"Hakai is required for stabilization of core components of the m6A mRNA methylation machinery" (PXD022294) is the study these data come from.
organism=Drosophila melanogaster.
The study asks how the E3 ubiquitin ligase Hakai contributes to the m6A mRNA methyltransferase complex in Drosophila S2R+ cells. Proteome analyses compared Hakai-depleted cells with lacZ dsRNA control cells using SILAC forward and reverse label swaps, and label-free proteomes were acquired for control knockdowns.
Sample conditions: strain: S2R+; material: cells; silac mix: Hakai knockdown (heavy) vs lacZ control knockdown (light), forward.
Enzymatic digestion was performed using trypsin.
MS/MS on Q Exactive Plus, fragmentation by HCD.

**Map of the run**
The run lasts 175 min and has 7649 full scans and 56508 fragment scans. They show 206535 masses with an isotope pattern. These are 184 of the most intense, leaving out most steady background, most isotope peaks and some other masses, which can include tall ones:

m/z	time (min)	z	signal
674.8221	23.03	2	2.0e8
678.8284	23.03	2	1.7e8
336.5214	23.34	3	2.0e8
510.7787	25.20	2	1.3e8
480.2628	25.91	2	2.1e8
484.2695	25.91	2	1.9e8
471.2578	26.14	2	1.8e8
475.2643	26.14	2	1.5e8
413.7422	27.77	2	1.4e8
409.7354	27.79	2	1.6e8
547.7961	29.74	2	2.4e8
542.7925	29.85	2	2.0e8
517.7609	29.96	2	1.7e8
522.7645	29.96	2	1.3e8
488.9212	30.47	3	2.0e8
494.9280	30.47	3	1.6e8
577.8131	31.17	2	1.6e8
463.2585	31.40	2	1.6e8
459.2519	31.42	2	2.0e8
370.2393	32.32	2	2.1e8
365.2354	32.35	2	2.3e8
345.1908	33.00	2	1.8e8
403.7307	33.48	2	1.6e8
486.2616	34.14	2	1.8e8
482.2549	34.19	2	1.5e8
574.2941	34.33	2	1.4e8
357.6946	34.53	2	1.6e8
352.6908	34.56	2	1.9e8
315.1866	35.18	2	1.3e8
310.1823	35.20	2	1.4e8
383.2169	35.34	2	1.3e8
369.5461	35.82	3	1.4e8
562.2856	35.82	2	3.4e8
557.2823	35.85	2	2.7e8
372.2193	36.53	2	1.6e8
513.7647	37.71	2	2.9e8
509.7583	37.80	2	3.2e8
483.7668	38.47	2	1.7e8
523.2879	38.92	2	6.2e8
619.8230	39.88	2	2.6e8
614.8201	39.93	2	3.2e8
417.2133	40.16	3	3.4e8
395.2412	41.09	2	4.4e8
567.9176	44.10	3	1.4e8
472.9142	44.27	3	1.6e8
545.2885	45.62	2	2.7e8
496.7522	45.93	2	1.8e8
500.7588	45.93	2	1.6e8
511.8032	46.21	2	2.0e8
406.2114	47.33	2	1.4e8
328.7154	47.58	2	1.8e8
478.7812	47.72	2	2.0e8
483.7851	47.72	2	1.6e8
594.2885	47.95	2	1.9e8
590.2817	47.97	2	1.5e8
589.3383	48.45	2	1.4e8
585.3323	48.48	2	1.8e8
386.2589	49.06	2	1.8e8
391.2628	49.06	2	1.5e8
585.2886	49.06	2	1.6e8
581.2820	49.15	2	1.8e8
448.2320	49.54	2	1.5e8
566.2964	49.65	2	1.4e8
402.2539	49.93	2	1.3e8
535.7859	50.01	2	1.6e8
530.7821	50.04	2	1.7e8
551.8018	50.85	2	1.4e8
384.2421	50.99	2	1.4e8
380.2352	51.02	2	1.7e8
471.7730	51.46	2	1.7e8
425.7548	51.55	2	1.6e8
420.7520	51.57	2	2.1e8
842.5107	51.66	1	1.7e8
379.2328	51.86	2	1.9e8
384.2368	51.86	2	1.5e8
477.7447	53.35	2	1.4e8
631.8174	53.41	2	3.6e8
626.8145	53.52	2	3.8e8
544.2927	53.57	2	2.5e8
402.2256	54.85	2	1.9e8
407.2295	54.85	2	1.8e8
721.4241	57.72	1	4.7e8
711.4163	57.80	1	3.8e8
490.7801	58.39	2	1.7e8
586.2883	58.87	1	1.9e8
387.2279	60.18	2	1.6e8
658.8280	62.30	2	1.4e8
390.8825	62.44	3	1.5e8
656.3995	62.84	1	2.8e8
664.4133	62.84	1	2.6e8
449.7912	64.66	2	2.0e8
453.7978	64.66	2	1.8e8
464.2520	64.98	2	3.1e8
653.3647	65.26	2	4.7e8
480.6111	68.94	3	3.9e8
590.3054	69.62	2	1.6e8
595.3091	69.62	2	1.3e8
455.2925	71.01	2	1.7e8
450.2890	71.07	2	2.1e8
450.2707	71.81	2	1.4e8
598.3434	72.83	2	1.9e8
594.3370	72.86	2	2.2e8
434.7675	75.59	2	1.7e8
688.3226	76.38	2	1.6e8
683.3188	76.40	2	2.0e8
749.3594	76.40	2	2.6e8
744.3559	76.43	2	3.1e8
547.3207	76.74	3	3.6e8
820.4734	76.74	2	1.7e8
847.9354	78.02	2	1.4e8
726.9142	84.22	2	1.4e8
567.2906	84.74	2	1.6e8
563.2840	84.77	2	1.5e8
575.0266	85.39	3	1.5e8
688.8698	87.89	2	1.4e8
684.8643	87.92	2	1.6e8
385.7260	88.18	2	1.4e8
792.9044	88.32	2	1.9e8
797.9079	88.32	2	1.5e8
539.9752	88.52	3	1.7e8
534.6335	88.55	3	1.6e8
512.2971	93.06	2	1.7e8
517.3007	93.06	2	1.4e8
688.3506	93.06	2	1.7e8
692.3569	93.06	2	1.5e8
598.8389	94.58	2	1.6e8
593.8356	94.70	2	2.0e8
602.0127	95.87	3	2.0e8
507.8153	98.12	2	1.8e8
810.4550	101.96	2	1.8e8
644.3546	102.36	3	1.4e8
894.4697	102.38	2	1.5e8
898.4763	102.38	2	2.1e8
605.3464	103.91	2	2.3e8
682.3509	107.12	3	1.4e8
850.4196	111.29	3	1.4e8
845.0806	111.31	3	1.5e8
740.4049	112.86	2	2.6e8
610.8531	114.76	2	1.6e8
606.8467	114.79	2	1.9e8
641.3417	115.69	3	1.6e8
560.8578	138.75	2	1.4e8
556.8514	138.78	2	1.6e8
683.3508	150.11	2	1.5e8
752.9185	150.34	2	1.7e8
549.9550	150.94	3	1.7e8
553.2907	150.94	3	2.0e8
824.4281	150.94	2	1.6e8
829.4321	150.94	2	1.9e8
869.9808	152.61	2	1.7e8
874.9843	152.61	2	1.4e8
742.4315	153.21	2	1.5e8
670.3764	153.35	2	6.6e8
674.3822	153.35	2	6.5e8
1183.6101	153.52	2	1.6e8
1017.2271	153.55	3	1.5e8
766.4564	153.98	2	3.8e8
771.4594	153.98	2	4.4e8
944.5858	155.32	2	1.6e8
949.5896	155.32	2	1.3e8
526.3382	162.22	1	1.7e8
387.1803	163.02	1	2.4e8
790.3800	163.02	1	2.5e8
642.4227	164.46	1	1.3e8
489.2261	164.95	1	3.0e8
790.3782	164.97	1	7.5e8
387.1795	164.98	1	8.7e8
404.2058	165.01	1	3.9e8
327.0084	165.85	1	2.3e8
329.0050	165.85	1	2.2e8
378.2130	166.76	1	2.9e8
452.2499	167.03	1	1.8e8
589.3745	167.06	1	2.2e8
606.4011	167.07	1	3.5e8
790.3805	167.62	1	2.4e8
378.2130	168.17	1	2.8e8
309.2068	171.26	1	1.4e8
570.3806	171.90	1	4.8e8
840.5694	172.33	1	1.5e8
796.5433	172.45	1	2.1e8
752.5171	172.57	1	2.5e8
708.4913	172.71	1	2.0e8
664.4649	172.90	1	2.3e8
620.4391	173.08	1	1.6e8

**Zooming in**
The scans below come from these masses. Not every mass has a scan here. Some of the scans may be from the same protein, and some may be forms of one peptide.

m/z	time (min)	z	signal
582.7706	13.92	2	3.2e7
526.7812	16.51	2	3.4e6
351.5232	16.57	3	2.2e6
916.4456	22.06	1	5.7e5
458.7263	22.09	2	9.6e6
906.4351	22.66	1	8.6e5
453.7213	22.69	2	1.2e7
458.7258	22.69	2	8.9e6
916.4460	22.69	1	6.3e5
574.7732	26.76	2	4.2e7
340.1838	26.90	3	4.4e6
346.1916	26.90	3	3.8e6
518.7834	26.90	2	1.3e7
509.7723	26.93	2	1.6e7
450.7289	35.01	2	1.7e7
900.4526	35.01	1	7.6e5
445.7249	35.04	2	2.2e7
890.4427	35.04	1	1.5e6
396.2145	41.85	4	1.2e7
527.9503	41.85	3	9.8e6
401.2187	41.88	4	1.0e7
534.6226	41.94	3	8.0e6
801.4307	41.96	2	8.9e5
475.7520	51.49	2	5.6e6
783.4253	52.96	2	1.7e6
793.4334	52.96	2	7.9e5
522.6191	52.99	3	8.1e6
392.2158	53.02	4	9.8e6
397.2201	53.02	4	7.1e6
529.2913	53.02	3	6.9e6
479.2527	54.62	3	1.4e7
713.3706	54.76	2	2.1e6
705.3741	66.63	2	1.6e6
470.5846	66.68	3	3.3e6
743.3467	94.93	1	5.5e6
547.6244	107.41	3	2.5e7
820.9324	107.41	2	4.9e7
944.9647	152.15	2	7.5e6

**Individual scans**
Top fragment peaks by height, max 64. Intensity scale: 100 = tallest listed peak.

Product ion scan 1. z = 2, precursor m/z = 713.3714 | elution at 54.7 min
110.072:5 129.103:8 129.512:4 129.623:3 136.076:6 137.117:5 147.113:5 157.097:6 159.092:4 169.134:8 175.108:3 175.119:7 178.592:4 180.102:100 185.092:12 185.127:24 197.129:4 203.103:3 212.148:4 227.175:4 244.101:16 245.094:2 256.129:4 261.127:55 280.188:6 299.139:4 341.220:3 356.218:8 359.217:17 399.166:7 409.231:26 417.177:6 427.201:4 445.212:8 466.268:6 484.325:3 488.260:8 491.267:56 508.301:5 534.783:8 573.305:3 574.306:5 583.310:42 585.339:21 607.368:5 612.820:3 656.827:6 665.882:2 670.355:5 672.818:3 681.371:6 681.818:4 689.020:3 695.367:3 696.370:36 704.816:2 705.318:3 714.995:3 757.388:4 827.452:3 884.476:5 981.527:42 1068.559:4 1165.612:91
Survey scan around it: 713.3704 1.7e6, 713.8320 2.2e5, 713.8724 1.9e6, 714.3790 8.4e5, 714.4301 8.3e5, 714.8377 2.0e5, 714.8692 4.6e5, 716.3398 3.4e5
Peaks accounted for:
ion	m/z
immonium H	110.072
immonium Y	136.076
int(PS-28)	157.097
y1	175.119
int(PS)	185.092
b2-64	197.129
int(M[+15.9949]P)	245.094
b2	261.127
y3	409.231
b4-18	427.201
b4	445.212
y9^2	491.267
y4	508.301
y10^2	534.783
int(PGGYVV)	573.305
y11-18^2	574.306
y11^2	583.310
y5	607.368
y12^2	656.827
parent-64^2	681.371
y7	827.452
y8	884.476
y9	981.527
y10	1068.559
y11	1165.612
ID: IM[+15.9949]PSPGGYVVPHR
Confidence: 99%
Also possible: -
Protein: Programmed cell death protein 4 (Pdcd4, Q9VY91)

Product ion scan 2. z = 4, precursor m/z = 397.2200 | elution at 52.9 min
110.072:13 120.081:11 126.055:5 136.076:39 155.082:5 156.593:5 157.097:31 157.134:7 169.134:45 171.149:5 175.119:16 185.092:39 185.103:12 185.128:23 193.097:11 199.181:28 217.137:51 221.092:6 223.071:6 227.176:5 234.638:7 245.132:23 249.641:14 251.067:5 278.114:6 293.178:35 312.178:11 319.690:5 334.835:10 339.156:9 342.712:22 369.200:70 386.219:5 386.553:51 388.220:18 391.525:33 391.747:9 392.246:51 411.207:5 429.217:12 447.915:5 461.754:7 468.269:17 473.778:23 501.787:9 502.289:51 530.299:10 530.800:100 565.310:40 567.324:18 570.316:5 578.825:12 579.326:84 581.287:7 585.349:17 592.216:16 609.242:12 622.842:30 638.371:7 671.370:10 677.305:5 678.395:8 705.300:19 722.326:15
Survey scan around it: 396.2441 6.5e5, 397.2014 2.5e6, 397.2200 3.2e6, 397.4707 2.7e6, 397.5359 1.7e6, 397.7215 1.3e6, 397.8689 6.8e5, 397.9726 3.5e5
Peaks accounted for:
ion	m/z
immonium H	110.072
immonium Y	136.076
int(PG)	155.082
int(PS-28)	157.097
int(PS)	185.092
y1	185.128
int(GY-28)	193.097
a2	217.137
int(GY)	221.092
b2	245.132
int(GGY)	278.114
y4^2	293.178
y5^2	342.712
y10^3	386.553
y6^2	392.246
b4-18	411.207
b4	429.217
y12^3	447.915
y7^2	473.778
y8^2	502.289
y9^2	530.800
y10^2	579.326
y4	585.349
y11^2	622.842
y12^2	671.370
ID: IMPSPGGYVVPHR[+10.0083]R[+10.0083]
Confidence: 99%
Also possible: -
Protein: Programmed cell death protein 4 (Pdcd4, Q9VY91)

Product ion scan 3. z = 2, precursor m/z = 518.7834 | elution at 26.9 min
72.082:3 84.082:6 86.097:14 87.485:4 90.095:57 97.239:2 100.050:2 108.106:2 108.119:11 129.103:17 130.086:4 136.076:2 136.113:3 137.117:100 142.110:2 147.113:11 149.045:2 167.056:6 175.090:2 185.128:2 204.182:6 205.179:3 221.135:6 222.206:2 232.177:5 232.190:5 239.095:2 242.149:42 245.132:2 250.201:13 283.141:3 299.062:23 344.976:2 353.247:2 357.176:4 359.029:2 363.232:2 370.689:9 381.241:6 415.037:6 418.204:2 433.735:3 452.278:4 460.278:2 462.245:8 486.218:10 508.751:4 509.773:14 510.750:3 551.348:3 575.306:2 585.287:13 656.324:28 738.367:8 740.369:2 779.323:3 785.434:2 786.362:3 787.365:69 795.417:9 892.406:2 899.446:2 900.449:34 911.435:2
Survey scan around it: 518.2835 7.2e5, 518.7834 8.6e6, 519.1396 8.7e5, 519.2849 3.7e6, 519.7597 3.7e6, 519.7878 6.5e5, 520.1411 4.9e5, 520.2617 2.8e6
Peaks accounted for:
ion	m/z
immonium V	72.082
immonium L/I	86.097
y1	185.128
a2	222.206
b2-18	232.190
y2	242.149
int(LM)	245.132
b2	250.201
a3	353.247
y3	357.176
b3-18	363.232
b3	381.241
b4	452.278
y4	486.218
parent-18^2	509.773
b5	551.348
y5	585.287
y6	656.324
y7	787.365
b7	795.417
y8	900.449
ID: K[+8.0142]LMAVEDGR[+10.0083]
Confidence: 99%
Also possible: -
Protein: Programmed cell death protein 4 (Pdcd4, Q9VY91)

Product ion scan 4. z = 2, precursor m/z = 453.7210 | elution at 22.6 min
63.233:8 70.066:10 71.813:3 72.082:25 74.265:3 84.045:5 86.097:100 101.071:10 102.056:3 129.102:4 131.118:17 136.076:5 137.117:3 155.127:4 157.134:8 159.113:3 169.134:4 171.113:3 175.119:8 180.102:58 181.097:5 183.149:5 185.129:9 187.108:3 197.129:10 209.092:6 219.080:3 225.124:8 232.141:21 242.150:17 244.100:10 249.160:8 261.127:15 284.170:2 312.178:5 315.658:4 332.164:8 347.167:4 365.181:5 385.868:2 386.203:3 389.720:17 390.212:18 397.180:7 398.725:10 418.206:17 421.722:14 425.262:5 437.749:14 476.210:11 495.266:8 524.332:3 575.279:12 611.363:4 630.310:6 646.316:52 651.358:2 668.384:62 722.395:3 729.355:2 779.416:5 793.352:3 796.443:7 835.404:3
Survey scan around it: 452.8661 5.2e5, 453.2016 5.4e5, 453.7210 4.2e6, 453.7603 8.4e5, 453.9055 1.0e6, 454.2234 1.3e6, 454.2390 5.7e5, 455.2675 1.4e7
Peaks accounted for:
ion	m/z
immonium V	72.082
immonium E-18	84.045
immonium L/I	86.097
immonium E	102.056
y1	175.119
b2-64	197.129
y2	232.141
b2	261.127
b3	332.164
y3	347.167
y7-64^2	365.181
y7^2	397.180
parent-64^2	421.722
y4	476.210
y5	575.279
y6	646.316
y7-64	729.355
y7	793.352
ID: LM[+15.9949]AVEDGR
Confidence: 99%
Also possible: -
Protein: Programmed cell death protein 4 (Pdcd4, Q9VY91)

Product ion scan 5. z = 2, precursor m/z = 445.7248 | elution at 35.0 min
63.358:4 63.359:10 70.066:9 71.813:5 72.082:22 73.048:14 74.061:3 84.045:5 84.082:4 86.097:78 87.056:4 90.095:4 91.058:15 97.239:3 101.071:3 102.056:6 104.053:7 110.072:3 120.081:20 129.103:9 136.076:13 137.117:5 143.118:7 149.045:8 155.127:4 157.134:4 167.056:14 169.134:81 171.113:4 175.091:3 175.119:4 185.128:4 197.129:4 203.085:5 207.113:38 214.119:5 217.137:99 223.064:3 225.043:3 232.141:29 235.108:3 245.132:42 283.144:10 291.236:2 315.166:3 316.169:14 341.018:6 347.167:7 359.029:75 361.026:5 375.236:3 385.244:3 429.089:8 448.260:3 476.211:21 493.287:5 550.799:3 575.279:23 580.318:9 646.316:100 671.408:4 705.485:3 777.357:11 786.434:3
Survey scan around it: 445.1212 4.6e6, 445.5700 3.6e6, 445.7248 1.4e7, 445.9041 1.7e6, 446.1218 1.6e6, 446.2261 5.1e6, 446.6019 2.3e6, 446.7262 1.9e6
Compared with scan 4, this peptide measures about 15.99 Da lighter. Recurring here: scan 4's y1, y2, y3, y4, y5 and y6. Moved by the same mass: scan 4's b2 to 245.132, b3 to 316.169, y7 to 777.357.
Peaks accounted for:
ion	m/z
immonium V	72.082
immonium E-18	84.045
immonium L/I	86.097
immonium E	102.056
immonium M	104.053
int(AV-28)	143.118
int(AV)	171.113
int(MA-28)	175.091
y1	175.119
int(MA)	203.085
a2	217.137
y2	232.141
b2	245.132
b3	316.169
y3	347.167
y4	476.211
y5	575.279
y6	646.316
y7	777.357
ID: LMAVEDGR
Confidence: 99%
Also possible: -
Protein: Programmed cell death protein 4 (Pdcd4, Q9VY91)

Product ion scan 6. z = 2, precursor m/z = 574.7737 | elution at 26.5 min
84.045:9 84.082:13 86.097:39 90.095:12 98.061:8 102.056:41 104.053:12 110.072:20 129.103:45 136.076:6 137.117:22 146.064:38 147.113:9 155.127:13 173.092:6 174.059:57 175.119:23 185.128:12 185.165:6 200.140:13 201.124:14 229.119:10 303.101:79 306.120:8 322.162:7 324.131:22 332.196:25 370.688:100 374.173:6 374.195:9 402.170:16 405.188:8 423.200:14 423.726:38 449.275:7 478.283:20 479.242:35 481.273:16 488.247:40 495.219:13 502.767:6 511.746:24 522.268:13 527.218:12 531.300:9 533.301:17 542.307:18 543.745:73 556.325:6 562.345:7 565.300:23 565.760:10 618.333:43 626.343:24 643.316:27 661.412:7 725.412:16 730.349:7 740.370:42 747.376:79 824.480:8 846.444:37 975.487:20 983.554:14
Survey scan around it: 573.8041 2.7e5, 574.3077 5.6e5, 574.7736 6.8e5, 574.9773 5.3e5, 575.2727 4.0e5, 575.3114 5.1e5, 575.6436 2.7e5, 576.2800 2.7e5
Peaks accounted for:
ion	m/z
immonium E-18	84.045
immonium K-17	84.082
immonium E	102.056
immonium M	104.053
a1	146.064
b1	174.059
y1	175.119
b2	303.101
a3	374.173
y6^2	374.195
b3	402.170
y7^2	423.726
y8-18^2	479.242
y8^2	488.247
y4	531.300
y5	618.333
y6-17	730.349
y6	747.376
y7	846.444
y8	975.487
ID: [+42.0106]-MEVESNNKR
Confidence: 99%
Also possible: -
Protein: Programmed cell death protein 4 (Pdcd4, Q9VY91)

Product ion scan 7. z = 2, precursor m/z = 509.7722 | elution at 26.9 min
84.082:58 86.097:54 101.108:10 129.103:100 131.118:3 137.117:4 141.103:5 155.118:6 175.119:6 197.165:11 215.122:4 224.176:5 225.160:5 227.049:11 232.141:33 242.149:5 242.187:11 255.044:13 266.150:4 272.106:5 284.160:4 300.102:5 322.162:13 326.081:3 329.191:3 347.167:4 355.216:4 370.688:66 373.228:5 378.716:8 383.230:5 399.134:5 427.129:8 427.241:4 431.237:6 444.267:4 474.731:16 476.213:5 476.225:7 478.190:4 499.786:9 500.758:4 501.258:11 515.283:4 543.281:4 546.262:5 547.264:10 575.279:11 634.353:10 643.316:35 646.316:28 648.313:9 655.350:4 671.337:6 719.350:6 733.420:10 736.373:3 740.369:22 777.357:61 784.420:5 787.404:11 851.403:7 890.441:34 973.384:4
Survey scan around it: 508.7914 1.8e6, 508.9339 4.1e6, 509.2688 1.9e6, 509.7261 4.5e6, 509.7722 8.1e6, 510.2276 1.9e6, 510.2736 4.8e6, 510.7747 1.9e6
Against scan 5, the neutral mass is about 128.09 Da heavier. The peaks in common include that scan's y1, y2, y3, y4, y5, y6 and y7. Moved by the same mass: scan 5's b2 to 373.228 (b3 here), b3 to 444.267 (b4 here).
Peaks accounted for:
ion	m/z
immonium K-17	84.082
immonium L/I	86.097
a1	101.108
y1	175.119
b2-18	224.176
b2-17	225.160
y2	232.141
b2	242.187
y3	347.167
b3-18	355.216
b3	373.228
b4-17	427.241
b4	444.267
y4	476.213
parent-17^2	501.258
y5	575.279
y6	646.316
b6-17	655.350
y7	777.357
b7	787.404
y8	890.441
ID: KLMAVEDGR
Confidence: 99%
Also possible: -
Protein: Programmed cell death protein 4 (Pdcd4, Q9VY91)

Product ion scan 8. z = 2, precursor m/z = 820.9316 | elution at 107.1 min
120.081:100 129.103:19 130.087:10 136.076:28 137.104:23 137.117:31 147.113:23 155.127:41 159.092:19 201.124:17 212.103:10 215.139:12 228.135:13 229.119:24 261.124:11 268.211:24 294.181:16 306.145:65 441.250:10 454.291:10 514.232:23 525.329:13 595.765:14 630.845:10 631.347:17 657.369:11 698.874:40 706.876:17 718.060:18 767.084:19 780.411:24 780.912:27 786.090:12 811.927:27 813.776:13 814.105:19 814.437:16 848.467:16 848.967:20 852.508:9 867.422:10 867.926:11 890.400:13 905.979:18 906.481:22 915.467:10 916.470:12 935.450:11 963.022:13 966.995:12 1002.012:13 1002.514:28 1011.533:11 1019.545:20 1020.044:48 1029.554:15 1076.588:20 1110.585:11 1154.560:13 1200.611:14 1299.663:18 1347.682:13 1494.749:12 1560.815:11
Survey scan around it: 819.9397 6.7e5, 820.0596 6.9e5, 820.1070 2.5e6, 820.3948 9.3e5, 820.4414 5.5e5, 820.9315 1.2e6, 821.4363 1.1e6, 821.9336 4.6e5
Peaks accounted for:
ion	m/z
immonium F	120.081
y1-18	129.103
y1-17	130.087
y1	147.113
a2	201.124
b2	229.119
y2	294.181
y3	441.250
y11^2	706.876
parent-18^2	811.927
b10	1200.611
y10	1299.663
b11	1347.682
b12	1494.749
ID: EVITEITREEFFK
Confidence: 90%
Also possible: -
Protein: Programmed cell death protein 4 (Pdcd4, Q9VY91)

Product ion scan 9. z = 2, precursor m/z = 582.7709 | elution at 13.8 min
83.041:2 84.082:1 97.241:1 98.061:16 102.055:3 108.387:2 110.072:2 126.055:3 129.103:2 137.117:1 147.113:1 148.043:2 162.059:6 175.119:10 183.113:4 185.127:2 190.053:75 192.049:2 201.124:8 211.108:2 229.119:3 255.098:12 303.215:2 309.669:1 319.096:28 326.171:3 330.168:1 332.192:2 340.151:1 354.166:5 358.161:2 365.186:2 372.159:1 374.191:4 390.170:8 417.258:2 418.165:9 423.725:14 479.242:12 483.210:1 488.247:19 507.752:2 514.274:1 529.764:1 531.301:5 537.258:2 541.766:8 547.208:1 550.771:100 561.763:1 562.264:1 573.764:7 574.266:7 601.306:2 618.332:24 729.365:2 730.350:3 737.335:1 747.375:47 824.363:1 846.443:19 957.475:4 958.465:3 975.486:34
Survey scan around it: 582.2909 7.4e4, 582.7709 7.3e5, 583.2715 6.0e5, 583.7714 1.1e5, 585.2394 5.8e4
Against scan 6, this peptide measures about 15.99 Da heavier. The peaks in common include that scan's y4, y5, y6, y6^2, y7, y7^2, y8 and y8^2. Moved by the same mass: scan 6's b1 to 190.053, b2 to 319.096, b3 to 418.165.
Peaks accounted for:
ion	m/z
immonium K-17	84.082
immonium E	102.055
a1	162.059
y1	175.119
b1	190.053
int(EV-28)	201.124
int(EV-18)	211.108
int(EV)	229.119
b2-64	255.098
y2	303.215
y5^2	309.669
b2	319.096
int(EVE-18)	340.151
b3-64	354.166
int(EVE)	358.161
y6-18^2	365.186
y6^2	374.191
a3	390.170
y3	417.258
b3	418.165
y7^2	423.725
y8-18^2	479.242
b4-64	483.210
y8^2	488.247
y4-17	514.274
y4	531.301
b4	547.208
parent-64^2	550.771
parent-18^2	573.764
parent-18^2 iso1	574.266
y5-17	601.306
y5	618.332
y6-18	729.365
y6-17	730.350
y6	747.375
y7	846.443
y8-18	957.475
y8-17	958.465
y8	975.486
ID: [+42.0106]-M[+15.9949]EVESNNKR
Confidence: 99%
Also possible: -
Protein: Programmed cell death protein 4 (Pdcd4, Q9VY91)

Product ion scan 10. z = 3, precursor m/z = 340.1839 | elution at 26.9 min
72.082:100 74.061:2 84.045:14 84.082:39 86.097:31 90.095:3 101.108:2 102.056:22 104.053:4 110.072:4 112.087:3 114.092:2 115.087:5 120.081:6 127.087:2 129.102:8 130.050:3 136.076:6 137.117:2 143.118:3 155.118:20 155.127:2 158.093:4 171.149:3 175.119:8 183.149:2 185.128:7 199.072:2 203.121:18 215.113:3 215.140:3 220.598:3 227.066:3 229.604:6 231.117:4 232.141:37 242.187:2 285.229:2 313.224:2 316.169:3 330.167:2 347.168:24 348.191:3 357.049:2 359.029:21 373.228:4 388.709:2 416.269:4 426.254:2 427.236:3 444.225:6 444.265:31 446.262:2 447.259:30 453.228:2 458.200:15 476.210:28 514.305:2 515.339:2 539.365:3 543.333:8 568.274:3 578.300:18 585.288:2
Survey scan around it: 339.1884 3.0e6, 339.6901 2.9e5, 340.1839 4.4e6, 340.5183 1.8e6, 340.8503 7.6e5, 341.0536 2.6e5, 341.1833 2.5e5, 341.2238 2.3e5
Same neutral mass as scan 7, in a different charge state and at about the same time. The peaks in common include scan 7's b2, b3, b4, y1, y2, y3 and y4.
Peaks accounted for:
ion	m/z
immonium V	72.082
immonium E-18	84.045
immonium K-17	84.082
immonium L/I	86.097
a1	101.108
immonium E	102.056
immonium M	104.053
immonium R-17	112.087
y1-17	158.093
y1	175.119
y2-17	215.113
y4-18^2	229.604
y2	232.141
b2	242.187
int(LMA)	316.169
y3	347.168
b3	373.228
a4	416.269
b4-18	426.254
b4-17	427.236
b4	444.265
y4-18	458.200
y4	476.210
a5	515.339
b5	543.333
ID: KLMAVEDGR
Confidence: 99%
Also possible: -
Protein: Programmed cell death protein 4 (Pdcd4, Q9VY91)

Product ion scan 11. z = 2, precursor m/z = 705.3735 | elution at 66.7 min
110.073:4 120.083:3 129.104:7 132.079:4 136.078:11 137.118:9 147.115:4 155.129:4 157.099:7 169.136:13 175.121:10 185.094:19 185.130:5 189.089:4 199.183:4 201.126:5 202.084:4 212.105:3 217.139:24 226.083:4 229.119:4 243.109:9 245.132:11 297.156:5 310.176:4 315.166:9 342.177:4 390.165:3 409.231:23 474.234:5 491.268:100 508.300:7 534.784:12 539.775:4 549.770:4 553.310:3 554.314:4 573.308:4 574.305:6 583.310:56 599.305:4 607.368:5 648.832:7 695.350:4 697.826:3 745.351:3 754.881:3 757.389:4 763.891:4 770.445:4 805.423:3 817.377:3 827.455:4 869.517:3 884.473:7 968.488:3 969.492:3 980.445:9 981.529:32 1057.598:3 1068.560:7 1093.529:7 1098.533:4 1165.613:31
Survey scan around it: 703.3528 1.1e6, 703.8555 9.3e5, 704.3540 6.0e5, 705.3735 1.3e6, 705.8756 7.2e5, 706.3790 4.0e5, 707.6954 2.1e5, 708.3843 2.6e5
Against scan 1, the neutral mass is about 16.00 Da lighter. The peaks in common include that scan's y7, y8, y9, y9^2, y10, y10^2, y11 and y11^2. Shifted by that mass, divided by the ion's charge: that scan's b2 to 245.132, y12^2 to 648.832.
Peaks accounted for:
ion	m/z
immonium H	110.073
immonium Y	136.078
int(PS-28)	157.099
y1	175.121
int(PS)	185.094
int(PGG)	212.105
a2	217.139
b2	245.132
y3	409.231
int(PGGYV)	474.234
y9^2	491.268
y4	508.300
y10^2	534.784
int(PGGYVV)	573.308
y11-18^2	574.305
y11^2	583.310
y5	607.368
y12^2	648.832
y7	827.455
y8	884.473
y9	981.529
y10	1068.560
y11	1165.613
ID: IMPSPGGYVVPHR
Confidence: 99%
Also possible: -
Protein: Programmed cell death protein 4 (Pdcd4, Q9VY91)

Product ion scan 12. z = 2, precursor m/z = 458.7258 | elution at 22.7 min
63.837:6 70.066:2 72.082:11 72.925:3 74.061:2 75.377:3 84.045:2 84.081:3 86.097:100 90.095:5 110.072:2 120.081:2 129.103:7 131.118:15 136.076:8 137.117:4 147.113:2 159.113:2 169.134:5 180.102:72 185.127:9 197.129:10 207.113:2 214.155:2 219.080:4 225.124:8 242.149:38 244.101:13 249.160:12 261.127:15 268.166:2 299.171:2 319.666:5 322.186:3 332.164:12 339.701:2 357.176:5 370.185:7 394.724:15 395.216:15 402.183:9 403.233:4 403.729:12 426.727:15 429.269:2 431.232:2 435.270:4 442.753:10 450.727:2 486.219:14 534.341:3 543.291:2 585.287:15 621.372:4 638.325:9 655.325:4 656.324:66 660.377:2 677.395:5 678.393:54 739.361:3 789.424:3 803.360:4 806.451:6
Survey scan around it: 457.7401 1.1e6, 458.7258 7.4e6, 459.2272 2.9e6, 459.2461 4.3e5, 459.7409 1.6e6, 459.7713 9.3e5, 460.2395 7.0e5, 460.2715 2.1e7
Against scan 4, this peptide measures about 10.01 Da heavier. Shared peaks include that scan's b2 and b3. Moved by the same mass: that scan's y1 to 185.127, y2 to 242.149, y3 to 357.176, y4 to 486.219, y5 to 585.287.
Peaks accounted for:
ion	m/z
immonium V	72.082
immonium E-18	84.045
immonium L/I	86.097
y1	185.127
b2-64	197.129
int(M[+15.9949]A)	219.080
y2-17	225.124
y2	242.149
b2	261.127
b3-64	268.166
b3	332.164
y3	357.176
y7-64^2	370.185
y7^2	402.183
parent-64^2	426.727
b4	431.232
y4	486.219
y5	585.287
y6	656.324
y7-64	739.361
y7	803.360
ID: LM[+15.9949]AVEDGR[+10.0083]
Confidence: 99%
Also possible: -
Protein: Programmed cell death protein 4 (Pdcd4, Q9VY91)

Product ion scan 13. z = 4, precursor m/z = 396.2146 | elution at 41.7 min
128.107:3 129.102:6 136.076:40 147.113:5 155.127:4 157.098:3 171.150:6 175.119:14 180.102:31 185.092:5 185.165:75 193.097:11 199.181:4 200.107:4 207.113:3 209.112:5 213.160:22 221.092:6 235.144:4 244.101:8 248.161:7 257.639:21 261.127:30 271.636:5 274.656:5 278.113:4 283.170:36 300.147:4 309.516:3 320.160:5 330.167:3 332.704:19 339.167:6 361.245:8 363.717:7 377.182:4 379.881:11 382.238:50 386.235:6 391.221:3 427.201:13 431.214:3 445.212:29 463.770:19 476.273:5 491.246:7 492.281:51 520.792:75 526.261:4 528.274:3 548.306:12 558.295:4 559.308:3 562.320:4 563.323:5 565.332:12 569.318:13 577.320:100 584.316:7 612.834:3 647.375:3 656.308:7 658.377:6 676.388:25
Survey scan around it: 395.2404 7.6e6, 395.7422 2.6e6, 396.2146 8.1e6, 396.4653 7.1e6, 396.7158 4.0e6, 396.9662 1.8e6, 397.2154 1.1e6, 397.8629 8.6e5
Compared with scan 1, the neutral mass is about 156.10 Da heavier. Recurring here: that scan's b2, b4 and y1. Shifted by that mass, divided by the ion's charge: that scan's y3 to 565.332 (y4 here), y9^2 to 569.318 (y10^2 here), y10^2 to 612.834 (y11^2 here).
Peaks accounted for:
ion	m/z
immonium Y	136.076
int(PS-28)	157.098
y1	175.119
int(PS)	185.092
int(GY-28)	193.097
int(GY)	221.092
b2	261.127
y4-17^2	274.656
int(GGY)	278.113
y4^2	283.170
y7^3	309.516
int(GYV)	320.160
y5^2	332.704
int(PSPG)	339.167
int(GGYV)	377.182
y10^3	379.881
y6^2	382.238
int(PHR)	391.221
b4-18	427.201
b4	445.212
y7^2	463.770
y8^2	492.281
y9^2	520.792
y4-17	548.306
y4	565.332
y10^2	569.318
y11^2	612.834
y5-17	647.375
b7	656.308
ID: IM[+15.9949]PSPGGYVVPHRR
Confidence: 99%
Also possible: -
Protein: Programmed cell death protein 4 (Pdcd4, Q9VY91)

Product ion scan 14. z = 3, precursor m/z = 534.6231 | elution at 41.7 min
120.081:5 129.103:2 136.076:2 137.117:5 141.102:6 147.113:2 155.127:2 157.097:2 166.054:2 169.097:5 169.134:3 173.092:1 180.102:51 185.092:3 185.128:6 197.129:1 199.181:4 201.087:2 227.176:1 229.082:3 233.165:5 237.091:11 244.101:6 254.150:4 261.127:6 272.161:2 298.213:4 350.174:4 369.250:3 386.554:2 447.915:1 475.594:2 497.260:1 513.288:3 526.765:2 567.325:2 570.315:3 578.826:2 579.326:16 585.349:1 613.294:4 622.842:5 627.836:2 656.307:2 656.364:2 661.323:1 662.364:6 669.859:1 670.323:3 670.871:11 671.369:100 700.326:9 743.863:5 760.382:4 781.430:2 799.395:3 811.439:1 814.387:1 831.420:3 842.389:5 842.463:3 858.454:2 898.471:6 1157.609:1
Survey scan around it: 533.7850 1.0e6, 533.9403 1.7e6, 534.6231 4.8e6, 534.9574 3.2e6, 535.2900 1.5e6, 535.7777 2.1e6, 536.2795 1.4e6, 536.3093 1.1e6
Compared with scan 2, this peptide measures about 16.00 Da heavier. Recurring here: scan 2's y1, y4, y10^2, y11^2, y12^2 and y12^3. Moved by the same mass: scan 2's b2 to 261.127.
Peaks accounted for:
ion	m/z
immonium Y	136.076
y1	185.128
b2-64	197.129
b2	261.127
y12^3	447.915
parent-64^3	513.288
y10^2	579.326
y4	585.349
y11^2	622.842
b7	656.307
y12-18^2	662.364
y12^2	671.369
ID: IM[+15.9949]PSPGGYVVPHR[+10.0083]R[+10.0083]
Confidence: 90%
Also possible: -
Protein: Programmed cell death protein 4 (Pdcd4, Q9VY91)

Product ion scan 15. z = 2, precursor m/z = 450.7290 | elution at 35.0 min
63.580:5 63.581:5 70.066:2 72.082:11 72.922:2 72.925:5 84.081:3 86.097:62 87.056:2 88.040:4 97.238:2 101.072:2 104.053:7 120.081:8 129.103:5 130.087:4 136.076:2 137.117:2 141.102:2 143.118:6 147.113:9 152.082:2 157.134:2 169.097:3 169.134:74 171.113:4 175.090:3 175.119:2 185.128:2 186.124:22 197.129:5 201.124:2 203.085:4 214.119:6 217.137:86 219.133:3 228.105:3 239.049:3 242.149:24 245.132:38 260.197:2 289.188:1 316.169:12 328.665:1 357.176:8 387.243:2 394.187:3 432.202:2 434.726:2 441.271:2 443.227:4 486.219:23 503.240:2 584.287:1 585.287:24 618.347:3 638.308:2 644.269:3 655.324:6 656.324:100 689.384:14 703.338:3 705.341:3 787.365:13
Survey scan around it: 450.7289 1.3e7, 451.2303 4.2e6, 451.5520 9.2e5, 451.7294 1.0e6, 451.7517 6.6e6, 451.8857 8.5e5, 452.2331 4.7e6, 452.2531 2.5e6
Relative to scan 5, this peptide measures about 10.01 Da heavier. Recurring here: that scan's b2 and b3. Shifted by that mass: that scan's y1 to 185.128, y2 to 242.149, y3 to 357.176, y4 to 486.219, y5 to 585.287.
Peaks accounted for:
ion	m/z
immonium V	72.082
immonium L/I	86.097
immonium D	88.040
immonium M	104.053
int(AV-28)	143.118
int(AV)	171.113
int(MA-28)	175.090
y1	185.128
int(MA)	203.085
a2	217.137
y2	242.149
b2	245.132
b3	316.169
y6^2	328.665
y3	357.176
y7^2	394.187
y4	486.219
y5	585.287
y6-18	638.308
y6	656.324
y7	787.365
ID: LMAVEDGR[+10.0083]
Confidence: 99%
Also possible: -
Protein: Programmed cell death protein 4 (Pdcd4, Q9VY91)

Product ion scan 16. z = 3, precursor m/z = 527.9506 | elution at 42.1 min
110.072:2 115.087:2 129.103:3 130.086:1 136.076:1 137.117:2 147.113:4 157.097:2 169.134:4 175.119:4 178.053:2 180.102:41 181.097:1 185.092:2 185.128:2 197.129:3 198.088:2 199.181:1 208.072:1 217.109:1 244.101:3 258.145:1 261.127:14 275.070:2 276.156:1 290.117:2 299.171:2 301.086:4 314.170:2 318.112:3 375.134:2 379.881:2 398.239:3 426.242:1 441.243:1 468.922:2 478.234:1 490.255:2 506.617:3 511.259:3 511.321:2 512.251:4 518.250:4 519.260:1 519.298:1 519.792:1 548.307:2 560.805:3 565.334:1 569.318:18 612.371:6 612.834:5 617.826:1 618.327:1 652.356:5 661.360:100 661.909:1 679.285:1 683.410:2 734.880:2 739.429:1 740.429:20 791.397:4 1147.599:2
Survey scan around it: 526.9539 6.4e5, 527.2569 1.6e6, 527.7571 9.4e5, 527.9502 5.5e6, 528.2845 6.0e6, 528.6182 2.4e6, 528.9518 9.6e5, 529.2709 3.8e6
The same neutral mass as scan 13, at another charge and at about the same time. Recurring here: that scan's b2, y1, y4, y10^2 and y11^2.
Peaks accounted for:
ion	m/z
immonium H	110.072
immonium Y	136.076
int(PS-28)	157.097
y1	175.119
int(PS)	185.092
b2-64	197.129
b2	261.127
y12^3	441.243
y13^3	490.255
parent-64^3	506.617
y4-17	548.307
y10-17^2	560.805
y4	565.334
y10^2	569.318
y11^2	612.834
y12-18^2	652.356
y12^2	661.360
y13^2	734.880
ID: IM[+15.9949]PSPGGYVVPHRR
Confidence: 90%
Also possible: -
Protein: Programmed cell death protein 4 (Pdcd4, Q9VY91)

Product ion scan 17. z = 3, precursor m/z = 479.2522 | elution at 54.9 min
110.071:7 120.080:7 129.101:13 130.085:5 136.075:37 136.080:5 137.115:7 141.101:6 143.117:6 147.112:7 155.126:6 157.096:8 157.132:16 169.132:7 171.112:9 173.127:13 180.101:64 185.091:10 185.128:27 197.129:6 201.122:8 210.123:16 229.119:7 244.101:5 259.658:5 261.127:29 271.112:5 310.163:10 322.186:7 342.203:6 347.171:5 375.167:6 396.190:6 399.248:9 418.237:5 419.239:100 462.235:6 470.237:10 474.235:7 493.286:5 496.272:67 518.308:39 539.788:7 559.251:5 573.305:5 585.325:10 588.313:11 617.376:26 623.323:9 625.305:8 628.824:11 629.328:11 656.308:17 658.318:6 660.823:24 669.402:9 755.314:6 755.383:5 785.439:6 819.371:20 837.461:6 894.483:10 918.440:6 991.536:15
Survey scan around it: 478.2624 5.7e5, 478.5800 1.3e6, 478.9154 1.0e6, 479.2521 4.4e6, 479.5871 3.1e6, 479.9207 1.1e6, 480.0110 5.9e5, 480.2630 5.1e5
Relative to scan 1, the neutral mass is about 10.01 Da heavier. Recurring here: that scan's b2. Moved by the same mass: scan 1's y1 to 185.128, y3 to 419.239, y4 to 518.308, y5 to 617.376, y7 to 837.461.
Peaks accounted for:
ion	m/z
immonium H	110.071
immonium Y	136.075
int(PS-28)	157.096
int(PS)	185.091
y1	185.128
b2-64	197.129
y3^2	210.123
y4^2	259.658
b2	261.127
y2	322.186
int(PGGY)	375.167
int(PSPGG)	396.190
y3	419.239
int(PGGYV)	474.235
y9^2	496.272
y4	518.308
y10^2	539.788
int(PSPGGY)	559.251
int(PGGYVV)	573.305
y11^2	588.313
y5	617.376
b7	656.308
b8	819.371
y7	837.461
y8	894.483
b9	918.440
y9	991.536
ID: IM[+15.9949]PSPGGYVVPHR[+10.0083]
Confidence: 99%
Also possible: -
Protein: Programmed cell death protein 4 (Pdcd4, Q9VY91)

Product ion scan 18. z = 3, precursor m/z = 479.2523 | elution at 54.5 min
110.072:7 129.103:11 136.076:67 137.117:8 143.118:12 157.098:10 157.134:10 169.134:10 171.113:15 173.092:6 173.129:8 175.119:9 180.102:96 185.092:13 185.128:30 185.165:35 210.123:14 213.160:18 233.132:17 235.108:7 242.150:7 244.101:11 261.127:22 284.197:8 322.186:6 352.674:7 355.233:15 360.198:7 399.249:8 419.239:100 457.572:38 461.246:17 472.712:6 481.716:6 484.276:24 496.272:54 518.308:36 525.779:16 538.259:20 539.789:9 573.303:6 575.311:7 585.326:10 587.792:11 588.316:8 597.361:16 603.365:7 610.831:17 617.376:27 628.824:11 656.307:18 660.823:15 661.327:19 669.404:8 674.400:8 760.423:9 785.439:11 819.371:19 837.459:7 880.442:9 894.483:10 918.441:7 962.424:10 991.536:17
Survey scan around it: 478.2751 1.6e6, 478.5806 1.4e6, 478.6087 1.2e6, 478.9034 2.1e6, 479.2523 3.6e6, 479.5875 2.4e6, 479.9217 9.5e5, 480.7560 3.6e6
The same precursor as scan 17 and at about the same time. Recurring here: scan 17's y4, y5, y7, y8, y9, y9^2, y10^2 and y11^2.
Peaks accounted for:
ion	m/z
immonium H	110.072
immonium Y	136.076
int(PS-28)	157.098
int(PS)	185.092
y1	185.128
y3^2	210.123
a2	233.132
b2	261.127
y2	322.186
y3	419.239
y9^2	496.272
y4	518.308
y10^2	539.789
int(PGGYVV)	573.303
y11^2	588.316
y5	617.376
b7	656.307
b8	819.371
y7	837.459
y8	894.483
b9	918.441
y9	991.536
ID: IM[+15.9949]PSPGGYVVPHR[+10.0083]
Confidence: 99%
Also possible: -
Protein: Programmed cell death protein 4 (Pdcd4, Q9VY91)

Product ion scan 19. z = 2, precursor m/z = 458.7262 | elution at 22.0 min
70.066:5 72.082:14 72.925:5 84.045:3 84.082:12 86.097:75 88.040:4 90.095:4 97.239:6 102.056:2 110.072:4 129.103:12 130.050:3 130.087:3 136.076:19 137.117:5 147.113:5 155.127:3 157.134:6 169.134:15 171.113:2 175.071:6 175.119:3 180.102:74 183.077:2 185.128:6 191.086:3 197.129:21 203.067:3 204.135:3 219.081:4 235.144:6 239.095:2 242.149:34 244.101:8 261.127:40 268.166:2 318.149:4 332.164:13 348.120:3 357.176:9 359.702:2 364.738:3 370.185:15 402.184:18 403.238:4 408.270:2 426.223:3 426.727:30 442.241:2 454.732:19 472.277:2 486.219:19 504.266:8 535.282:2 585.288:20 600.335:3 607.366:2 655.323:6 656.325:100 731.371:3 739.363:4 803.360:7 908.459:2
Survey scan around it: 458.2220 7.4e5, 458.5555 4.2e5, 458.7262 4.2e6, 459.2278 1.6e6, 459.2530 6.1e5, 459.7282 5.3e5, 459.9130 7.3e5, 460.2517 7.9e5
Same precursor as scan 12. Shared peaks include scan 12's y1, y2, y3, y4, y5, y6, y7 and y7^2.
Peaks accounted for:
ion	m/z
immonium V	72.082
immonium E-18	84.045
immonium L/I	86.097
immonium D	88.040
immonium E	102.056
int(AV)	171.113
y1	185.128
int(M[+15.9949]A-28)	191.086
b2-64	197.129
int(M[+15.9949]A)	219.081
y2	242.149
b2	261.127
b3-64	268.166
int(M[+15.9949]AV)	318.149
b3	332.164
y3	357.176
y7-64^2	370.185
y7^2	402.184
parent-64^2	426.727
y4	486.219
y5	585.288
y6	656.325
y7-64	739.363
y7	803.360
ID: LM[+15.9949]AVEDGR[+10.0083]
Confidence: 99%
Also possible: -
Protein: Programmed cell death protein 4 (Pdcd4, Q9VY91)

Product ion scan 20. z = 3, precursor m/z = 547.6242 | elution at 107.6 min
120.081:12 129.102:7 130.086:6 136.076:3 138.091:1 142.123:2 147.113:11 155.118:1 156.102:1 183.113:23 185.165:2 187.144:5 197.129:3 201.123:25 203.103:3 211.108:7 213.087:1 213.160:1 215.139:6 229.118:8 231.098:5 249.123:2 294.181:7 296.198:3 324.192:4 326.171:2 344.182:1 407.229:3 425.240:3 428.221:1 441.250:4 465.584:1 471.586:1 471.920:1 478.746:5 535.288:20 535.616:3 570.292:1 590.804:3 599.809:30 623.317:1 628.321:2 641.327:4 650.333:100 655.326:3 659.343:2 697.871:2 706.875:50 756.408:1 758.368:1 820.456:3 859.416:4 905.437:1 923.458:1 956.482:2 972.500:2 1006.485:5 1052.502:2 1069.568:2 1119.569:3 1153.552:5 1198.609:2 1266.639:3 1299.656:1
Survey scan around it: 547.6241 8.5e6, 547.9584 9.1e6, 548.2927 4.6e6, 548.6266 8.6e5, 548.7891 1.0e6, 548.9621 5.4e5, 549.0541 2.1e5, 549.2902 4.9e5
The same neutral mass as scan 8, in a different charge state. Recurring here: that scan's b2, y1, y2, y3, y10 and y11^2.
Peaks accounted for:
ion	m/z
immonium F	120.081
y1-18	129.102
y1-17	130.086
y1	147.113
int(VI-28)	185.165
int(IT-28)	187.144
int(IT-18)	197.129
a2	201.123
int(TE-28)	203.103
b2-18	211.108
int(TE-18)	213.087
int(VI)	213.160
int(IT)	215.139
b2	229.118
int(TE)	231.098
y2	294.181
b3-18	324.192
int(ITE-18)	326.171
int(ITE)	344.182
b4-18	425.240
y6^2	428.221
y3	441.250
y11^3	471.586
y11^3 iso1	471.920
y7^2	478.746
y8^2	535.288
y4	570.292
y9-18^2	590.804
y9^2	599.809
y10-18^2	641.327
y10^2	650.333
y11-18^2	697.871
y11^2	706.875
y12^2	756.408
y7	956.482
y8	1069.568
y9	1198.609
y10	1299.656
ID: EVITEITREEFFK
Confidence: 99%
Also possible: -
Protein: Programmed cell death protein 4 (Pdcd4, Q9VY91)

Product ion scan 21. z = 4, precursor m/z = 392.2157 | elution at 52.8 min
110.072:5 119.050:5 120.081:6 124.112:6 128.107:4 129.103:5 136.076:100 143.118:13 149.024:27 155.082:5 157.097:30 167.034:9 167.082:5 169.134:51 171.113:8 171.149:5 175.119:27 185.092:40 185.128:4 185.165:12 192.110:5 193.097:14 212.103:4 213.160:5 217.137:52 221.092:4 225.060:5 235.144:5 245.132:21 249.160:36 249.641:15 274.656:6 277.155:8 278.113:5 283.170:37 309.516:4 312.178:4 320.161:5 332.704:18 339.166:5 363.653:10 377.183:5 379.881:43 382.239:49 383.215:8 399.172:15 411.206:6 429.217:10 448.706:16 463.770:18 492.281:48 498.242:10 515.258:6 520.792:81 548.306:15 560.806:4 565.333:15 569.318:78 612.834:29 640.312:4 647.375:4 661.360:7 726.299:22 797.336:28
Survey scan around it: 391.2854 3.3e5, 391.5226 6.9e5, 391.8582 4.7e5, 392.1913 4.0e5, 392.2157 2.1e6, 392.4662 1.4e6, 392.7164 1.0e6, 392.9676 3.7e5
Relative to scan 13, this peptide measures about 16.00 Da lighter. The peaks in common include scan 13's y6^2, y7^2, y7^3, y8^2, y9^2, y10^2, y10^3 and y11^2. Moved by the same mass: scan 13's b2 to 245.132, b4 to 429.217, b7 to 640.312.
Peaks accounted for:
ion	m/z
immonium H	110.072
immonium Y	136.076
int(PG)	155.082
int(PS-28)	157.097
int(PS-18)	167.082
y1	175.119
int(PS)	185.092
int(GY-28)	193.097
int(PGG)	212.103
a2	217.137
int(GY)	221.092
b2	245.132
y4-17^2	274.656
int(GGY)	278.113
y4^2	283.170
y7^3	309.516
int(GYV)	320.161
y5^2	332.704
int(PSPG)	339.166
int(GGYV)	377.183
y10^3	379.881
y6^2	382.239
b4-18	411.206
b4	429.217
y7^2	463.770
y8^2	492.281
y9^2	520.792
y4-17	548.306
y10-17^2	560.806
y4	565.333
y10^2	569.318
y11^2	612.834
b7	640.312
y5-17	647.375
y12^2	661.360
ID: IMPSPGGYVVPHRR
Confidence: 99%
Also possible: -
Protein: Programmed cell death protein 4 (Pdcd4, Q9VY91)
Another precursor seems to contribute: YLVAC[+125.0477]DAHR/3 at m/z 391.52, with b2 277.155, y2 312.178, y3 383.215, y4 498.242, y5 726.299, y6 797.336

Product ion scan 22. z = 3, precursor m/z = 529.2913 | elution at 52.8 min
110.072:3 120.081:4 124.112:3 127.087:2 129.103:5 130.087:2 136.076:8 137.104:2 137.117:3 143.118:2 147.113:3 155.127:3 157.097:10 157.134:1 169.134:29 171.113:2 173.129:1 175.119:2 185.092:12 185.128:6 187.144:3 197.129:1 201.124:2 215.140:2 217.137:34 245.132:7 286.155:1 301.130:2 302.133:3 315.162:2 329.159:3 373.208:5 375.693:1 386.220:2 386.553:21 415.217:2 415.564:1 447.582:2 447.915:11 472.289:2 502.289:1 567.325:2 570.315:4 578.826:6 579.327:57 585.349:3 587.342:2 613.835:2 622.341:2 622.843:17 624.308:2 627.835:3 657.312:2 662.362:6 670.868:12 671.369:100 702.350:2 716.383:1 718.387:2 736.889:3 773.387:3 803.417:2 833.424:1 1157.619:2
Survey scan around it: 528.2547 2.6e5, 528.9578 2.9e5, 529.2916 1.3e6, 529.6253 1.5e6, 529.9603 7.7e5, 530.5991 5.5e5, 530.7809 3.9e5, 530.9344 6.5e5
The same neutral mass as scan 2, in a different charge state and at about the same time. Shared peaks include that scan's b2, y1, y4, y8^2, y10^2, y11^2, y12^2 and y12^3.
Peaks accounted for:
ion	m/z
immonium H	110.072
immonium Y	136.076
int(PS-28)	157.097
int(VP-28)	169.134
int(PS)	185.092
y1	185.128
int(VP)	197.129
a2	217.137
b2	245.132
y11^3	415.564
y12^3	447.915
y8^2	502.289
y10^2	579.327
y4	585.349
y11-18^2	613.835
y11^2	622.843
y12-18^2	662.362
y12^2	671.369
y13^2	736.889
ID: IMPSPGGYVVPHR[+10.0083]R[+10.0083]
Confidence: 99%
Also possible: -
Protein: Programmed cell death protein 4 (Pdcd4, Q9VY91)

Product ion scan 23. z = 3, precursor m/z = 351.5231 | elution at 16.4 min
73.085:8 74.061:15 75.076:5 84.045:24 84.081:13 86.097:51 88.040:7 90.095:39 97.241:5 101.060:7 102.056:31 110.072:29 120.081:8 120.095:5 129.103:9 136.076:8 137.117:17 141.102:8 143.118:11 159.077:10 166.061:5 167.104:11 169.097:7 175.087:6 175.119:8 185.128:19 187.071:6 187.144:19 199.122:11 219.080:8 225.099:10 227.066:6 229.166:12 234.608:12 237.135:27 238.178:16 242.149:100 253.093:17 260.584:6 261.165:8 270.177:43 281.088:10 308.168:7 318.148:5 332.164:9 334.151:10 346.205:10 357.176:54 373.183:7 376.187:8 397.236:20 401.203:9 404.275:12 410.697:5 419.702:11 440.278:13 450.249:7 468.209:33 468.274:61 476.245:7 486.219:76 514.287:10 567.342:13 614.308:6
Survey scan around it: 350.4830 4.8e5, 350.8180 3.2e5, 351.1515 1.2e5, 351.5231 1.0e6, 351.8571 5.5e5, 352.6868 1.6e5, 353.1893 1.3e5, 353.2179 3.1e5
Compared with scan 3, the neutral mass is about 16.00 Da heavier. The peaks in common include that scan's y1, y2, y3 and y4. Shifted by that mass: scan 3's b3 to 397.236, b4 to 468.274, b5 to 567.342.
Peaks accounted for:
ion	m/z
immonium E-18	84.045
immonium L/I	86.097
immonium D	88.040
immonium E	102.056
y1	185.128
b3^2	199.122
int(M[+15.9949]A)	219.080
y4-18^2	234.608
y2	242.149
int(M[+15.9949]AV)	318.148
int(LM[+15.9949]A)	332.164
y3	357.176
b3	397.236
b4-64	404.275
a4	440.278
y4-18	468.209
b4	468.274
y4	486.219
b5	567.342
ID: K[+8.0142]LM[+15.9949]AVEDGR[+10.0083]
Confidence: 99%
Also possible: -
Protein: Programmed cell death protein 4 (Pdcd4, Q9VY91)

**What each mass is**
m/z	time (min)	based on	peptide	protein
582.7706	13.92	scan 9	[+42.0106]-M[+15.9949]EVESNNKR	Pdcd4
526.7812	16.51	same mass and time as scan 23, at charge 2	K[+8.0142]LM[+15.9949]AVEDGR[+10.0083]	Pdcd4
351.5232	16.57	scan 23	K[+8.0142]LM[+15.9949]AVEDGR[+10.0083]	Pdcd4
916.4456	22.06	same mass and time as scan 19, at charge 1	LM[+15.9949]AVEDGR[+10.0083]	Pdcd4
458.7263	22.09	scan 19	LM[+15.9949]AVEDGR[+10.0083]	Pdcd4
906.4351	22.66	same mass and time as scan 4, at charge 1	LM[+15.9949]AVEDGR	Pdcd4
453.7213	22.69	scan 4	LM[+15.9949]AVEDGR	Pdcd4
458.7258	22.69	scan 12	LM[+15.9949]AVEDGR[+10.0083]	Pdcd4
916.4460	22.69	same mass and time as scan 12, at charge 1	LM[+15.9949]AVEDGR[+10.0083]	Pdcd4
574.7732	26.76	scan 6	[+42.0106]-MEVESNNKR	Pdcd4
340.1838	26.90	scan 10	KLMAVEDGR	Pdcd4
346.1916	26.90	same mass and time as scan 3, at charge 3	K[+8.0142]LMAVEDGR[+10.0083]	Pdcd4
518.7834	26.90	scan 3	K[+8.0142]LMAVEDGR[+10.0083]	Pdcd4
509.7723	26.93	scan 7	KLMAVEDGR	Pdcd4
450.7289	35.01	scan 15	LMAVEDGR[+10.0083]	Pdcd4
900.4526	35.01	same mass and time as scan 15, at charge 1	LMAVEDGR[+10.0083]	Pdcd4
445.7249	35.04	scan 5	LMAVEDGR	Pdcd4
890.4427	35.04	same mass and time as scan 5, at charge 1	LMAVEDGR	Pdcd4
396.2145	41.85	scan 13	IM[+15.9949]PSPGGYVVPHRR	Pdcd4
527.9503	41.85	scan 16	IM[+15.9949]PSPGGYVVPHRR	Pdcd4
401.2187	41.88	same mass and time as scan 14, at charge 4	IM[+15.9949]PSPGGYVVPHR[+10.0083]R[+10.0083]	Pdcd4
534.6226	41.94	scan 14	IM[+15.9949]PSPGGYVVPHR[+10.0083]R[+10.0083]	Pdcd4
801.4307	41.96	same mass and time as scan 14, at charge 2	IM[+15.9949]PSPGGYVVPHR[+10.0083]R[+10.0083]	Pdcd4
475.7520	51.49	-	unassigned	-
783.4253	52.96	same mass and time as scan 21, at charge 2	IMPSPGGYVVPHRR	Pdcd4
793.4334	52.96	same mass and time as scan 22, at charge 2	IMPSPGGYVVPHR[+10.0083]R[+10.0083]	Pdcd4
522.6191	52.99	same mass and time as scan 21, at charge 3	IMPSPGGYVVPHRR	Pdcd4
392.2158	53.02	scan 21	IMPSPGGYVVPHRR	Pdcd4
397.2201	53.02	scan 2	IMPSPGGYVVPHR[+10.0083]R[+10.0083]	Pdcd4
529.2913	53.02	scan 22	IMPSPGGYVVPHR[+10.0083]R[+10.0083]	Pdcd4
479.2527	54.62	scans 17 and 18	IM[+15.9949]PSPGGYVVPHR[+10.0083]	Pdcd4
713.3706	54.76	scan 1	IM[+15.9949]PSPGGYVVPHR	Pdcd4
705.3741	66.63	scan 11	IMPSPGGYVVPHR	Pdcd4
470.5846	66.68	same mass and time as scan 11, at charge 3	IMPSPGGYVVPHR	Pdcd4
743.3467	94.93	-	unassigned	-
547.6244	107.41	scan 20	EVITEITREEFFK	Pdcd4
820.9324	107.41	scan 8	EVITEITREEFFK	Pdcd4
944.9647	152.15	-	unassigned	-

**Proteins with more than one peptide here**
- Scans 1, 2, 3, 4, 5, 6, 7, 8, 9, 10, 11, 12, 13, 14, 15, 16, 17, 18, 19, 20, 21, 22 and 23: 6 peptides of Programmed cell death protein 4 (Pdcd4, Q9VY91). These scans cover residues 1-9, 58-66, 113-126 and 187-199 of its 509 residues.